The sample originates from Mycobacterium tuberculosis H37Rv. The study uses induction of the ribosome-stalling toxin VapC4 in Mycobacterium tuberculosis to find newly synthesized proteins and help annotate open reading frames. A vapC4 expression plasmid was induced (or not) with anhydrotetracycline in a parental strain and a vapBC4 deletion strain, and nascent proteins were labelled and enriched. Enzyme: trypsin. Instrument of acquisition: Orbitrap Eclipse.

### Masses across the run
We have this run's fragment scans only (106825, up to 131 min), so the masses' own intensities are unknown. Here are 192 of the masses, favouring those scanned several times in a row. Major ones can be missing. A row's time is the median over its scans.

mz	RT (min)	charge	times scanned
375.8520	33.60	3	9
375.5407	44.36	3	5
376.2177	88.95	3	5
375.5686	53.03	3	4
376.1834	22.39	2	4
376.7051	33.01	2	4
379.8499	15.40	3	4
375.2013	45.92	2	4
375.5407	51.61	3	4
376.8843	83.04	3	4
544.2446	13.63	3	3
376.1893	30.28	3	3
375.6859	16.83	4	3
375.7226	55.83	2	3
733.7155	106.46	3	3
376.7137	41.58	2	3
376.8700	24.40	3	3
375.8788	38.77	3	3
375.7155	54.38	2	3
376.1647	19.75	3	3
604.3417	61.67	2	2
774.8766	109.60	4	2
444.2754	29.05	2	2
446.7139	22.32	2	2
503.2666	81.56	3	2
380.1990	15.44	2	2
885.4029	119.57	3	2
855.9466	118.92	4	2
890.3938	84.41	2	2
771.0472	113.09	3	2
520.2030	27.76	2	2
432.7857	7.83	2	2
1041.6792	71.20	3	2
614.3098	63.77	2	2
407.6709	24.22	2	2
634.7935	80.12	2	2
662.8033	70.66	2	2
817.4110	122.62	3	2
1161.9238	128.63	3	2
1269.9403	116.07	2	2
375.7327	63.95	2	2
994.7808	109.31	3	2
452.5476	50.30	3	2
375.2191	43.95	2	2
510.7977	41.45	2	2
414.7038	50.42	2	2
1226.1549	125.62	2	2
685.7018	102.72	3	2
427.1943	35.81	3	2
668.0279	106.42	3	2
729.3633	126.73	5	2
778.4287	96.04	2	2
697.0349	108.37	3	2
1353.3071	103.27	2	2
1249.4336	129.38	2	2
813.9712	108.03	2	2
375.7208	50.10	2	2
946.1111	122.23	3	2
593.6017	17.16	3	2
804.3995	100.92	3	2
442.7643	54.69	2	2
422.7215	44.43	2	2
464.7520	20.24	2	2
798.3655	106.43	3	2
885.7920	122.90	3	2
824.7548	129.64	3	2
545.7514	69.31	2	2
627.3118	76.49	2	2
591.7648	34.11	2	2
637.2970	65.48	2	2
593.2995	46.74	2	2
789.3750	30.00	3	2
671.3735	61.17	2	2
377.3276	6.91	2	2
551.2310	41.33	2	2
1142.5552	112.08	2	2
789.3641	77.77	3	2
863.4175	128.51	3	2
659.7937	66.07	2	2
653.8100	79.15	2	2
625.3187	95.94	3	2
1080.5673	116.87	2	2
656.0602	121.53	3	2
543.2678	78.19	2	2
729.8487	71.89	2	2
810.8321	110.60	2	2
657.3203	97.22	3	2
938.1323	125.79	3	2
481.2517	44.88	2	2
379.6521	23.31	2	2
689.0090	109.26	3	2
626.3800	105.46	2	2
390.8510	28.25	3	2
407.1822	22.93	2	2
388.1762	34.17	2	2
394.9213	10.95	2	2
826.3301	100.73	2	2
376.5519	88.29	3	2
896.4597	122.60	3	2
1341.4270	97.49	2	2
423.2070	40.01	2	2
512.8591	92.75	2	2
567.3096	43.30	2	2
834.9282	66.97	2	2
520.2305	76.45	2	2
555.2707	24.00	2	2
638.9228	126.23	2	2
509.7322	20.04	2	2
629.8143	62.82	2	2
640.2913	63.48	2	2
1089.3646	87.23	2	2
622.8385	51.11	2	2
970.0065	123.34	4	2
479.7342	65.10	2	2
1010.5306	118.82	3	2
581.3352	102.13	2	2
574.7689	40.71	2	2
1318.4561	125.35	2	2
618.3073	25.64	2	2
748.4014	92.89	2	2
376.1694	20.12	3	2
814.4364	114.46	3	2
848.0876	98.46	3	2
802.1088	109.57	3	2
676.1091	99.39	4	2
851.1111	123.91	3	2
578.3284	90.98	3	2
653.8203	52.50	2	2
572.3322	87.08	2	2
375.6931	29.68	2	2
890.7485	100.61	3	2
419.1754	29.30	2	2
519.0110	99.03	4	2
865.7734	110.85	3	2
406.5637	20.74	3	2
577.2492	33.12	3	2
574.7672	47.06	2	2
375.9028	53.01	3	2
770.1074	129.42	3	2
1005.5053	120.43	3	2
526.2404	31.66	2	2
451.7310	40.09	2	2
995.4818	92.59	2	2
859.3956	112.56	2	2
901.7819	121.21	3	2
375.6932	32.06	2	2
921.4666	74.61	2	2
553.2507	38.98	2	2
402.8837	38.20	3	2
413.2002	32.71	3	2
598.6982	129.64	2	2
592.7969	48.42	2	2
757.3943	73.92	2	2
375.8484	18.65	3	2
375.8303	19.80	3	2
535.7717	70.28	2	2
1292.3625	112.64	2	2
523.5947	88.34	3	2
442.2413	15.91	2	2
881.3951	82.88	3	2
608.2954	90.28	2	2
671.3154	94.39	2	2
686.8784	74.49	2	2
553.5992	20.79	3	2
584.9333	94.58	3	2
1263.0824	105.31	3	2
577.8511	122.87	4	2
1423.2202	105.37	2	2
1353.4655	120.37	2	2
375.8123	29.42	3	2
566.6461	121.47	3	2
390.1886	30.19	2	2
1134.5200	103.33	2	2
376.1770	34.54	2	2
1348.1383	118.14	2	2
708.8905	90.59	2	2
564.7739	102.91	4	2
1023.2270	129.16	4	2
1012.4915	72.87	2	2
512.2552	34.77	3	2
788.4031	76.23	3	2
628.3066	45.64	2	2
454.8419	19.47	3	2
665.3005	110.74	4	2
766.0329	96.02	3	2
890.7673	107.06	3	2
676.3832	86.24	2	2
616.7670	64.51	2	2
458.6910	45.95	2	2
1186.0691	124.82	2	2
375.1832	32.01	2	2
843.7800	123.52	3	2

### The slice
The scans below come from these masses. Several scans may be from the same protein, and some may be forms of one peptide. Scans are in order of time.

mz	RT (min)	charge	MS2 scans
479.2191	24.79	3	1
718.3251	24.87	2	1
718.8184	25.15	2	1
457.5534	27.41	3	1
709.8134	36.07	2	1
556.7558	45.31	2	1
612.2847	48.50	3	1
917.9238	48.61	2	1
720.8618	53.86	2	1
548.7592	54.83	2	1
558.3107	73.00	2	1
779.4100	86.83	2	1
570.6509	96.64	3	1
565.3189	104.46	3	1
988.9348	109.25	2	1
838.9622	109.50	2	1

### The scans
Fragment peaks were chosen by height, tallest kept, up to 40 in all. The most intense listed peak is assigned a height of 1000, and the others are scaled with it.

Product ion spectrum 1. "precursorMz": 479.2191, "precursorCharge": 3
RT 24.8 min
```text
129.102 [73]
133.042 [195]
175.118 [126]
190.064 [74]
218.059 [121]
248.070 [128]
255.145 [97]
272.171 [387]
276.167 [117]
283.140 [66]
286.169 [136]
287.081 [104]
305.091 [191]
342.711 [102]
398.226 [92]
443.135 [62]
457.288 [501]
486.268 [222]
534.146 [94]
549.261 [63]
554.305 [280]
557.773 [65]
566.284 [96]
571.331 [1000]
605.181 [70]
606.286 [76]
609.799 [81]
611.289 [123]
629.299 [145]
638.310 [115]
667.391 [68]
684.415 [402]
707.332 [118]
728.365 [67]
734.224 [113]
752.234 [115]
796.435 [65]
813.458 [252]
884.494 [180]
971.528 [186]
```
Fragment assignments: 175.12: y1+, 272.17: y2+, 457.29: y4+, 571.33: y5+, 286.17: y5++, 684.42: y6+, 342.71: y6++, 813.46: y7+, 884.49: y8+, 971.53: y9+, 486.27: y9++, 566.28: y10++, 609.80: y11++, 638.31: y12++, 218.06: b2+, 305.09: b3+, 752.23: b7+, 255.15: y2-NH3+, 554.31: y5-NH3+, 667.39: y6-NH3+, 796.44: y7-NH3+, 398.23: y7-H2O++, 557.77: y10-NH3++, 629.30: y12-H2O++, 287.08: b3-H2O+, 534.15: b5-H2O+, 605.18: b6-H2O+, 734.22: b7-H2O+, 133.04: a1+, 190.06: a2+, 248.07: int SC[Carbamidomethyl]
Best hit: C[Carbamidomethyl]GSC[Carbamidomethyl]SAEINGKPR
Match confidence: secure, 99%
Protein: Probable succinate dehydrogenase [iron-sulfur subunit] (Succinic dehydrogenase) (Rv0247c, O53669)
Probably co-isolated: RGGGEATVTGSADTR, 3+, precursor 478.90. Ions: 276.17: y2+, 549.26: y5+, 606.29: y6+, 707.33: y7+, 728.37: b8+

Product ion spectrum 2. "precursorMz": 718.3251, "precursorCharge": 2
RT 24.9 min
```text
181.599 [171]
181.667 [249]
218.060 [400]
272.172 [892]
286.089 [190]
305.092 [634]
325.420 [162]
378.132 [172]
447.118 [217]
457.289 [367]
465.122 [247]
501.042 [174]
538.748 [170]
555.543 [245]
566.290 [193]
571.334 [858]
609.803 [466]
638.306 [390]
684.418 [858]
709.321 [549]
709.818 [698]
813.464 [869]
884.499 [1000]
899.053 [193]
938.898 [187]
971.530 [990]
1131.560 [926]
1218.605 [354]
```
Same neutral mass as scan 1, at another charge and at about the same time. Shared peaks include that scan's y5+, y6+, y7+, y8+, y9+, y10++, y11++ and y12++.
Fragment assignments: 272.17: y2+, 457.29: y4+, 571.33: y5+, 684.42: y6+, 813.46: y7+, 884.50: y8+, 971.53: y9+, 1131.56: y10+, 566.29: y10++, 1218.61: y11+, 609.80: y11++, 638.31: y12++, 218.06: b2+, 305.09: b3+, 465.12: b4+, 447.12: b4-H2O+, 709.32: precursor-H2O++, 709.82: precursor-NH3++
Best hit: C[Carbamidomethyl]GSC[Carbamidomethyl]SAEINGKPR
Match confidence: secure, 99%
Protein: Probable succinate dehydrogenase [iron-sulfur subunit] (Succinic dehydrogenase) (Rv0247c, O53669)

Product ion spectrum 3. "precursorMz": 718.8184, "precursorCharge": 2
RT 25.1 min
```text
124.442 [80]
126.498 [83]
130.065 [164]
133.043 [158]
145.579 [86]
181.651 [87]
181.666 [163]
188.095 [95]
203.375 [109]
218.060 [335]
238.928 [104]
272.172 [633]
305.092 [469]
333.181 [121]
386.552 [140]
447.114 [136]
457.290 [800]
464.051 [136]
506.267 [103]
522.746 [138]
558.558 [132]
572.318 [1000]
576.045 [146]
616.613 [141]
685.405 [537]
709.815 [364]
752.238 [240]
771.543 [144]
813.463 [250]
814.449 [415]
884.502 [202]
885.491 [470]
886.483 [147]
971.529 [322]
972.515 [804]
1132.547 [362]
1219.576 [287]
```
Compared with scan 2, the neutral mass is about 0.99 Da heavier. Shared peaks include that scan's b2+, b3+, y2+ and y4+. Shifted by that mass: scan 2's y5+ to 572.32, y6+ to 685.41, y7+ to 814.45, y8+ to 885.49, y9+ to 972.52.
Fragment assignments: 272.17: y2+, 457.29: y4+, 572.32: y5+, 685.41: y6+, 814.45: y7+, 885.49: y8+, 972.52: y9+, 1132.55: y10+, 1219.58: y11+, 218.06: b2+, 305.09: b3+, 752.24: b7+, 447.11: b4-H2O+, 133.04: a1+, 709.82: precursor-H2O++
Best hit: C[Carbamidomethyl]GSC[Carbamidomethyl]SAEIN[Deamidated]GKPR
Match confidence: secure, 98%
Protein: Probable succinate dehydrogenase [iron-sulfur subunit] (Succinic dehydrogenase) (Rv0247c, O53669)

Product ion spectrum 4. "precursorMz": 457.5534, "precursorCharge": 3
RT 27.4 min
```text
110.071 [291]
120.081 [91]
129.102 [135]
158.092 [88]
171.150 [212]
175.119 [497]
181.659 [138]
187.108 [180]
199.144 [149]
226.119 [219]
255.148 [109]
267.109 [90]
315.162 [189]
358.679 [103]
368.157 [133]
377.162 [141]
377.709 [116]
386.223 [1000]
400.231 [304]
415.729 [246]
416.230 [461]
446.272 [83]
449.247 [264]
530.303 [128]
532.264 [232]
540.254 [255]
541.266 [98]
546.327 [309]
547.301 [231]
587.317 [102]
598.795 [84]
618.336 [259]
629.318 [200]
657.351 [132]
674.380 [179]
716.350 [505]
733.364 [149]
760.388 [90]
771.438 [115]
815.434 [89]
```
Fragment assignments: 175.12: y1+, 400.23: y4+, 547.30: y5+, 618.34: y6+, 733.36: y7+, 267.11: b2+, 377.16: b6++, 158.09: y1-NH3+, 255.15: y2-NH3+, 368.16: a3+, 226.12: int AGP, 110.07: Imm-H, 120.08: Imm-F
Best hit: HEENKDAFAGPR
Match confidence: secure, 99%
Protein: Probable succinate dehydrogenase [iron-sulfur subunit] (Succinic dehydrogenase) (Rv0247c, O53669)

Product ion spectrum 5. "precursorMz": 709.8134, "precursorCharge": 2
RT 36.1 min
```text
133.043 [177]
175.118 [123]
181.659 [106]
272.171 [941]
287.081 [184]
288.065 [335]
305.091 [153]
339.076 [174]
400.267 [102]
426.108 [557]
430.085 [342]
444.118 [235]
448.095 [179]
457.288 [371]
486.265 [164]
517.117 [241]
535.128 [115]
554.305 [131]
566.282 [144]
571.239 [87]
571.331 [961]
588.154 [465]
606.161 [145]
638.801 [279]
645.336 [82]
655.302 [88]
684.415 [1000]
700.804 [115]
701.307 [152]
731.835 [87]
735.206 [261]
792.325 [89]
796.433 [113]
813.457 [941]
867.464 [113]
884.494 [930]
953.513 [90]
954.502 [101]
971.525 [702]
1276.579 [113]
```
Relative to scan 1, this peptide measures about 17.02 Da lighter. Recurring here: scan 1's y4+, y5+, y6+, y7+, y8+, y9+, y9++ and y10++. Moved by the same mass: scan 1's b3+ to 288.07, b7+ to 735.21.
Fragment assignments: 175.12: y1+, 272.17: y2+, 400.27: y3+, 457.29: y4+, 571.33: y5+, 684.42: y6+, 813.46: y7+, 884.49: y8+, 971.53: y9+, 486.27: y9++, 566.28: y10++, 288.07: b3+, 448.10: b4+, 535.13: b5+, 606.16: b6+, 735.21: b7+, 554.31: y5-NH3+, 796.43: y7-NH3+, 867.46: y8-NH3+, 953.51: y9-H2O+, 954.50: y9-NH3+, 430.09: b4-H2O+, 517.12: b5-H2O+, 588.15: b6-H2O+, 700.80: precursor-H2O++, 287.08: int GSC[Carbamidomethyl]-H2O, 305.09: int GSC[Carbamidomethyl], 133.04: Imm-C(cam), 701.31: precursor-H2O++ M+1
Best hit: C[Pyro-carbamidomethyl]GSC[Carbamidomethyl]SAEINGKPR
Match confidence: favoured, 70%
Protein: Probable succinate dehydrogenase [iron-sulfur subunit] (Succinic dehydrogenase) (Rv0247c, O53669), if the peptide is right

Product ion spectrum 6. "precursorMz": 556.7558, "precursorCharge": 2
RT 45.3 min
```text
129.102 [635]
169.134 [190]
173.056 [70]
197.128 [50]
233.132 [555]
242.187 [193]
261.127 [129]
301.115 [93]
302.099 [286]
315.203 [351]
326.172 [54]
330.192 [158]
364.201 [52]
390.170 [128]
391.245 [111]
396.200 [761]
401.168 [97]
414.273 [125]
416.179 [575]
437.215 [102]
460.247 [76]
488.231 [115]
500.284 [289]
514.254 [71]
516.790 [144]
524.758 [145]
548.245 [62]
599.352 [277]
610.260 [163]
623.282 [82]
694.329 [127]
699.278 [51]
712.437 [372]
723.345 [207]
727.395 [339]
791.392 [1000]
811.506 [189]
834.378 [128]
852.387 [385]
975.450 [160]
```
Fragment assignments: 416.18: y5+, 610.26: y7+, 723.35: y8+, 852.39: y9+, 261.13: b2+, 390.17: b3+, 301.12: y4-H2O+, 834.38: y9-H2O+, 197.13: b2-CH4SO+, 326.17: b3-CH4SO+, 233.13: a2+, 524.76: precursor-CH4SO++, 548.25: precursor-NH3++, 437.22: int EIGH
Best hit: M[Oxidation]IEIGHPGGGE
Match confidence: probable, 90%
Protein: Quinolinate synthase (nadA, P9WJK1)
Probably co-isolated: NGEVLVGQPAK, 2+, precursor 556.31. Ions: 315.20: y3+, 500.28: y5+, 599.35: y6+, 712.44: y7+, 811.51: y8+

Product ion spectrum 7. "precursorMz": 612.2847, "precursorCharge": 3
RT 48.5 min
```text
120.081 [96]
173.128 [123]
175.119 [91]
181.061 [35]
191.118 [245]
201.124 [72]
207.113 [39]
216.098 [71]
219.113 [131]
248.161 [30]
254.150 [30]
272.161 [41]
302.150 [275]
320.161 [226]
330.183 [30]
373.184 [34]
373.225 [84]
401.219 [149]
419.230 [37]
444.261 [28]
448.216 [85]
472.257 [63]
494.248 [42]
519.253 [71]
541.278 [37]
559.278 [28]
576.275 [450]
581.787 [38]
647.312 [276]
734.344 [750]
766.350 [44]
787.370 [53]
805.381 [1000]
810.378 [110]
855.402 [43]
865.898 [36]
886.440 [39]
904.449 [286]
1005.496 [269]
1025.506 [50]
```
Fragment assignments: 248.16: y2+, 855.40: y7+, 1025.51: y9+, 581.79: y10++, 810.38: y14++, 216.10: b2+, 766.35: y13-NH3++, 865.90: y15-NH3++
Best hit: SQAQEEHGLGYC[Carbamidomethyl]NITK
Match confidence: probable, 90%
Protein: Probable succinate dehydrogenase [iron-sulfur subunit] (Succinic dehydrogenase) (Rv0247c, O53669)
Probably co-isolated: AFTVASAGASADR, 2+, precursor 612.31. Ions: 175.12: y1+, 219.11: b2+, 320.16: b3+, 419.23: b4+, 448.22: y4+, 519.25: y5+, 576.28: y6+, 647.31: y7+, 734.34: y8+, 805.38: y9+, 904.45: y10+, 1005.50: y11+

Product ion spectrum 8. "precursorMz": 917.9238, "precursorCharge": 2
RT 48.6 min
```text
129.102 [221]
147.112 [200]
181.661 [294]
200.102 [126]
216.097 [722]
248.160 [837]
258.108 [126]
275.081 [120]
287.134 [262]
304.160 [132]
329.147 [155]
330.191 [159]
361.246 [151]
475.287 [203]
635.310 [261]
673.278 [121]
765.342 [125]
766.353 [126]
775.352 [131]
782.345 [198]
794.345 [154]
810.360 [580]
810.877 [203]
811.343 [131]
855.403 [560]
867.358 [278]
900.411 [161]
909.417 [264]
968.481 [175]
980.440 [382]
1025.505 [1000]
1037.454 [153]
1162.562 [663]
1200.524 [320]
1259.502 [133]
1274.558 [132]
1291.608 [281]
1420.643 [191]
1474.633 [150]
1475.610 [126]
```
Same neutral mass as scan 7, at another charge and at about the same time. Recurring here: that scan's b2+, y2+, y7+ and y9+.
Fragment assignments: 147.11: y1+, 248.16: y2+, 361.25: y3+, 475.29: y4+, 635.31: y5+, 855.40: y7+, 968.48: y8+, 1025.51: y9+, 1162.56: y10+, 1291.61: y11+, 1420.64: y12+, 216.10: b2+, 287.13: b3+, 673.28: b6+, 867.36: b8+, 980.44: b9+, 1037.45: b10+, 1200.52: b11+, 794.35: b14++, 129.10: y1-H2O+, 909.42: precursor-NH3++, 200.10: int QA, 258.11: int QE, 275.08: int C[Carbamidomethyl]N, 329.15: int AQE
Best hit: SQAQEEHGLGYC[Carbamidomethyl]NITK
Match confidence: secure, 99%
Protein: Probable succinate dehydrogenase [iron-sulfur subunit] (Succinic dehydrogenase) (Rv0247c, O53669)

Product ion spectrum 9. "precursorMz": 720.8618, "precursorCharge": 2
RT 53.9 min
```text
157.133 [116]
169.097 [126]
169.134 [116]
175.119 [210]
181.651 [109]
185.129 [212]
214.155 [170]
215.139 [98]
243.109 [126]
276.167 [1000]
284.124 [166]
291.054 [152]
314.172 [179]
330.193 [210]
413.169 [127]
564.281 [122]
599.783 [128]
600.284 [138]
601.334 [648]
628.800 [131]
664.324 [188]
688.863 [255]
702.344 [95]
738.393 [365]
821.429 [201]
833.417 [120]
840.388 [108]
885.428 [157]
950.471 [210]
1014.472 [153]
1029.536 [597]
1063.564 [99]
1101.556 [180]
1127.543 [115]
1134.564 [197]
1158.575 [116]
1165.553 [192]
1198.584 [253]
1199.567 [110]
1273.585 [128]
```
Fragment assignments: 175.12: y1+, 276.17: y2+, 601.33: y5+, 738.39: y6+, 885.43: y7+, 1014.47: y8+, 1127.54: y9+, 564.28: y9++, 628.80: y10++, 664.32: y11++, 185.13: b2+, 314.17: b3+, 840.39: b7+, 1165.55: b10+, 821.43: y7-CH4SO+, 950.47: y8-CH4SO+, 1101.56: b10-CH4SO+, 157.13: a2+, 688.86: precursor-CH4SO++
Best hit: IAELEM[Oxidation]HPLDTR
Match confidence: secure, 99%
Protein: Probable succinate dehydrogenase [iron-sulfur subunit] (Succinic dehydrogenase) (Rv0247c, O53669)

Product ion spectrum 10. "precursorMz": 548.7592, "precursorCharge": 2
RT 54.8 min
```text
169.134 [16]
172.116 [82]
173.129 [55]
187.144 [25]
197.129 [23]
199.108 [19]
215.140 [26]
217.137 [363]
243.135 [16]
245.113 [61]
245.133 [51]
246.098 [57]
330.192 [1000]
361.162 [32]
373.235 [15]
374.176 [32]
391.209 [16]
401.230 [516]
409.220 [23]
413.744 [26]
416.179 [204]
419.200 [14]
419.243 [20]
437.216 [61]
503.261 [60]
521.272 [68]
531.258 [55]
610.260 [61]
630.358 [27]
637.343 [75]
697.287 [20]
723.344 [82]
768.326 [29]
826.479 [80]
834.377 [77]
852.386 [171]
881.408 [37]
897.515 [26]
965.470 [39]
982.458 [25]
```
Relative to scan 6, this peptide measures about 15.99 Da lighter. Shared peaks include scan 6's y5+, y7+, y8+ and y9+. Shifted by that mass: that scan's b2+ to 245.13, b3+ to 374.18.
Fragment assignments: 416.18: y5+, 610.26: y7+, 723.34: y8+, 852.39: y9+, 965.47: y10+, 245.13: b2+, 374.18: b3+, 834.38: y9-H2O+, 217.14: a2+, 437.22: int EIGH
Best hit: MIEIGHPGGGE
Match confidence: secure, 99%
Protein: Quinolinate synthase (nadA, P9WJK1)

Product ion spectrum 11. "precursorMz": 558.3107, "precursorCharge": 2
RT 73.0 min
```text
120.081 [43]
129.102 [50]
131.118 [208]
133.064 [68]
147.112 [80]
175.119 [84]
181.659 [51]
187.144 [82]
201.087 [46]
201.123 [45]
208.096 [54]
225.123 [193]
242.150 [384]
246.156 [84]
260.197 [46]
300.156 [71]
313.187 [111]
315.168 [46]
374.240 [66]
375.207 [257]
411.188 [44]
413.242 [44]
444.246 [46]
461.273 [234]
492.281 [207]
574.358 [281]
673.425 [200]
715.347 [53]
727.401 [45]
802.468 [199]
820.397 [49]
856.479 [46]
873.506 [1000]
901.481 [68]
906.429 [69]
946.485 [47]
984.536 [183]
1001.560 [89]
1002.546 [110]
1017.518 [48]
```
Fragment assignments: 147.11: y1+, 375.21: y3+, 901.48: y8+, 1002.55: y9+, 129.10: y1-H2O+, 984.54: y9-H2O+, 187.14: a2+
Best hit: ITDNALIPMK
Match confidence: probable, 90%
Protein: Probable succinate dehydrogenase [iron-sulfur subunit] (Succinic dehydrogenase) (Rv0247c, O53669)
Probably co-isolated: IQAEVLSNLK, 2+, precursor 557.83. Ions: 242.15: b2+, 260.20: y2+, 313.19: b3+, 374.24: y3+, 461.27: y4+, 574.36: y5+, 673.43: y6+, 802.47: y7+, 873.51: y8+, 1001.56: y9+

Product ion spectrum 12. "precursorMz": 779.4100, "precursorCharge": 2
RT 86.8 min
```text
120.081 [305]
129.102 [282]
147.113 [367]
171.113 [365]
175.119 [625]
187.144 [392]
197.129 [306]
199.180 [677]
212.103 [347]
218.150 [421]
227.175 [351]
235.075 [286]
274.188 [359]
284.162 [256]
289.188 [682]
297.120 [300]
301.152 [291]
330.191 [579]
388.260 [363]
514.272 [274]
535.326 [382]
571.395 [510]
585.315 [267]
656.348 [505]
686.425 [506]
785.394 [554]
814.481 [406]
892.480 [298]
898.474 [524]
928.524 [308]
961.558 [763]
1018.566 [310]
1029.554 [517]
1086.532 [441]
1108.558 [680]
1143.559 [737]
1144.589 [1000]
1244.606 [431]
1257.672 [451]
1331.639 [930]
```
Fragment assignments: 175.12: y1+, 514.27: y4+, 585.32: y5+, 656.35: y6+, 785.39: y7+, 898.47: y8+, 1086.53: y10+, 1143.56: y11+, 1244.61: y12+, 1331.64: y13+, 227.18: b2+, 199.18: a2+
Best hit: ILSTGGMLEAAHTTR
Match confidence: secure, 99%
Protein: Quinolinate synthase (nadA, P9WJK1)

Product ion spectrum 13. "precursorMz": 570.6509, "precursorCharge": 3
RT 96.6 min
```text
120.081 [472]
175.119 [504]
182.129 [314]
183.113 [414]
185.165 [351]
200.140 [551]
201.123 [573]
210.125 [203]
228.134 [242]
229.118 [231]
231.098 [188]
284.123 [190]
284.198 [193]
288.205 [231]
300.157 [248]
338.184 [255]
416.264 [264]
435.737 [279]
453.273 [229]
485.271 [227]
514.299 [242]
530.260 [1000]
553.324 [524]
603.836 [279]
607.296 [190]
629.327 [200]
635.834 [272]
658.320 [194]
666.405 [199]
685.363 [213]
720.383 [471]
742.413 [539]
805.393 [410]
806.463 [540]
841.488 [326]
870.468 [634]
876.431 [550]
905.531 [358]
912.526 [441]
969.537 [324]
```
Fragment assignments: 175.12: y1+, 288.21: y2+, 416.26: y3+, 553.32: y4+, 666.41: y5+, 870.47: y7+, 435.74: y7++, 969.54: y8+, 485.27: y8++, 635.83: y11++, 685.36: y12++, 228.13: b2+, 806.46: y7-CH4SO+, 905.53: y8-CH4SO+, 453.27: y8-CH4SO++, 603.84: y11-CH4SO++, 210.13: b2-H2O+, 200.14: a2+, 284.20: int LVA
Best hit: QVLVATEVGM[Oxidation]LHQLR
Match confidence: secure, 99%
Protein: Quinolinate synthase (nadA, P9WJK1)
Probably co-isolated: GQHVANLLAFQPEER, 3+, precursor 570.30. Ions: 530.26: y4+, 607.30: b6+, 658.32: y5+, 720.38: b7+, 805.39: y6+, 876.43: y7+

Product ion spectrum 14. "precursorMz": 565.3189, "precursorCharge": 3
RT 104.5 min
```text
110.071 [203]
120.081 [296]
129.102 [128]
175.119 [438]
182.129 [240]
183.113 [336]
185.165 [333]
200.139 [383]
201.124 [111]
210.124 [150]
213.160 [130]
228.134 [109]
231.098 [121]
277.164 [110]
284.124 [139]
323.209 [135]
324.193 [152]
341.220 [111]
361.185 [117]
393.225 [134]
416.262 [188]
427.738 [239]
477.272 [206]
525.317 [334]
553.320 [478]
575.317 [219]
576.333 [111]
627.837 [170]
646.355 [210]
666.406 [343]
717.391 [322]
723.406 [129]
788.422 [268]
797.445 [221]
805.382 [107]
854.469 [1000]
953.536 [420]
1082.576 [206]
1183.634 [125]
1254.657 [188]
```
Relative to scan 13, this peptide measures about 16.00 Da lighter. The peaks in common include scan 13's b2+, y1+, y3+, y4+ and y5+. Moved by the same mass, divided by the ion's charge: scan 13's y7+ to 854.47, y7++ to 427.74, y8+ to 953.54, y8++ to 477.27, y11++ to 627.84.
Fragment assignments: 175.12: y1+, 416.26: y3+, 553.32: y4+, 277.16: y4++, 666.41: y5+, 797.45: y6+, 854.47: y7+, 427.74: y7++, 953.54: y8+, 477.27: y8++, 1082.58: y9+, 1183.63: y10+, 1254.66: y11+, 627.84: y11++, 228.13: b2+, 341.22: b3+, 210.12: b2-H2O+, 323.21: b3-H2O+, 324.19: b3-NH3+, 723.41: b7-H2O+, 200.14: a2+, 185.17: int VL-CO, 213.16: int VL, 231.10: int TE, 110.07: Imm-H
Best hit: QVLVATEVGMLHQLR
Match confidence: secure, 99%
Protein: Quinolinate synthase (nadA, P9WJK1)
Probably co-isolated: VSITDAAM[Oxidation]VAAATLADR, 3+, precursor 564.63. Ions: 361.19: y3+, 575.32: y5+, 646.36: y6+, 717.39: y7+, 788.42: y8+, 805.38: b8+

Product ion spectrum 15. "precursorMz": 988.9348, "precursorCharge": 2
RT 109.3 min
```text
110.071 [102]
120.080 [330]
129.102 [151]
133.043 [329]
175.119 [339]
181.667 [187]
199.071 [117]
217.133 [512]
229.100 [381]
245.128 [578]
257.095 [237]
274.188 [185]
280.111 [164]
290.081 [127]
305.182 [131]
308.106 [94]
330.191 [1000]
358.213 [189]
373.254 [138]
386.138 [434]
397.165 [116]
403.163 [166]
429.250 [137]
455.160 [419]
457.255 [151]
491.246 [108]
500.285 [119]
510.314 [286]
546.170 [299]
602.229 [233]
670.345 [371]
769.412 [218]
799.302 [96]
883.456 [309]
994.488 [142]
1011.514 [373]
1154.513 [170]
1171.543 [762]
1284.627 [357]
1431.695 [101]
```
Fragment assignments: no assignments
Best hit: not identified

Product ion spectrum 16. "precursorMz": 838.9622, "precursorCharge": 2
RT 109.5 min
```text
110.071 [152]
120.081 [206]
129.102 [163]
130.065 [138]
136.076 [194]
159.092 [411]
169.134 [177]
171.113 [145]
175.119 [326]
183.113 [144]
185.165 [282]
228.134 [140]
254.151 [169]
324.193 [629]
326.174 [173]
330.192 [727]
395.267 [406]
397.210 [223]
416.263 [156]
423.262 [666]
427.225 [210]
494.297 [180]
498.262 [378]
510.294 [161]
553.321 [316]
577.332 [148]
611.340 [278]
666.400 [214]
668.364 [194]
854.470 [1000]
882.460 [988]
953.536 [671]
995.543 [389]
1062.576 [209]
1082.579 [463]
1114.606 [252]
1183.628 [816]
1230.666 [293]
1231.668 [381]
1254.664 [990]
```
Compared with scan 14, this peptide measures about 17.03 Da lighter. The peaks in common include that scan's y3+, y4+, y5+, y7+, y8+, y9+, y10+ and y11+. Moved by the same mass: that scan's b3+ to 324.19.
Fragment assignments: 175.12: y1+, 416.26: y3+, 553.32: y4+, 666.40: y5+, 854.47: y7+, 953.54: y8+, 1082.58: y9+, 1183.63: y10+, 1254.66: y11+, 324.19: b3+, 423.26: b4+, 494.30: b5+, 668.36: y12-H2O++, 577.33: b6-H2O+, 183.11: a2+, 395.27: a4+, 171.11: int VA, 110.07: Imm-H
Best hit: [Gln->pyro-Glu]-QVLVATEVGMLHQLR
Match confidence: secure, 99%
Protein: Quinolinate synthase (nadA, P9WJK1)

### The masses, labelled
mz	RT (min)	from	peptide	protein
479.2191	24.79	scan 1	C[Carbamidomethyl]GSC[Carbamidomethyl]SAEINGKPR	Probable succinate dehydrogenase [iron-sulfur subunit] (Succinic dehydrogenase) (O53669)
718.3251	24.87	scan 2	C[Carbamidomethyl]GSC[Carbamidomethyl]SAEINGKPR	Probable succinate dehydrogenase [iron-sulfur subunit] (Succinic dehydrogenase) (O53669)
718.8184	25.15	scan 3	C[Carbamidomethyl]GSC[Carbamidomethyl]SAEIN[Deamidated]GKPR	Probable succinate dehydrogenase [iron-sulfur subunit] (Succinic dehydrogenase) (O53669)
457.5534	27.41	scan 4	HEENKDAFAGPR	Probable succinate dehydrogenase [iron-sulfur subunit] (Succinic dehydrogenase) (O53669)
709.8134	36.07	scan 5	C[Pyro-carbamidomethyl]GSC[Carbamidomethyl]SAEINGKPR (uncertain)	Probable succinate dehydrogenase [iron-sulfur subunit] (Succinic dehydrogenase) (O53669), if the peptide is right
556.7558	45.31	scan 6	M[Oxidation]IEIGHPGGGE	nadA
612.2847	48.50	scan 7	SQAQEEHGLGYC[Carbamidomethyl]NITK	Probable succinate dehydrogenase [iron-sulfur subunit] (Succinic dehydrogenase) (O53669)
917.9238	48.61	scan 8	SQAQEEHGLGYC[Carbamidomethyl]NITK	Probable succinate dehydrogenase [iron-sulfur subunit] (Succinic dehydrogenase) (O53669)
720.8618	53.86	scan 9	IAELEM[Oxidation]HPLDTR	Probable succinate dehydrogenase [iron-sulfur subunit] (Succinic dehydrogenase) (O53669)
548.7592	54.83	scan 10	MIEIGHPGGGE	nadA
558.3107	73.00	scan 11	ITDNALIPMK	Probable succinate dehydrogenase [iron-sulfur subunit] (Succinic dehydrogenase) (O53669)
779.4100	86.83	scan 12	ILSTGGMLEAAHTTR	nadA
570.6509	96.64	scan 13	QVLVATEVGM[Oxidation]LHQLR	nadA
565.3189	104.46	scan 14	QVLVATEVGMLHQLR	nadA
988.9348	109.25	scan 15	unknown	-
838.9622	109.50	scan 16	[Gln->pyro-Glu]-QVLVATEVGMLHQLR	nadA

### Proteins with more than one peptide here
- Scans 1, 2, 3, 4, 7, 8, 9 and 11: 5 peptides of Probable succinate dehydrogenase [iron-sulfur subunit] (Succinic dehydrogenase) (Rv0247c, O53669). These scans cover residues 58-70, 160-171, 176-187, 191-206 and 218-227 of its 248 residues. Scan 5 may belong here too.
- Scans 6, 10, 12, 13, 14 and 16: 3 peptides of Quinolinate synthase (nadA, P9WJK1). These scans cover residues 252-266, 269-283 and 339-349 of its 349 residues.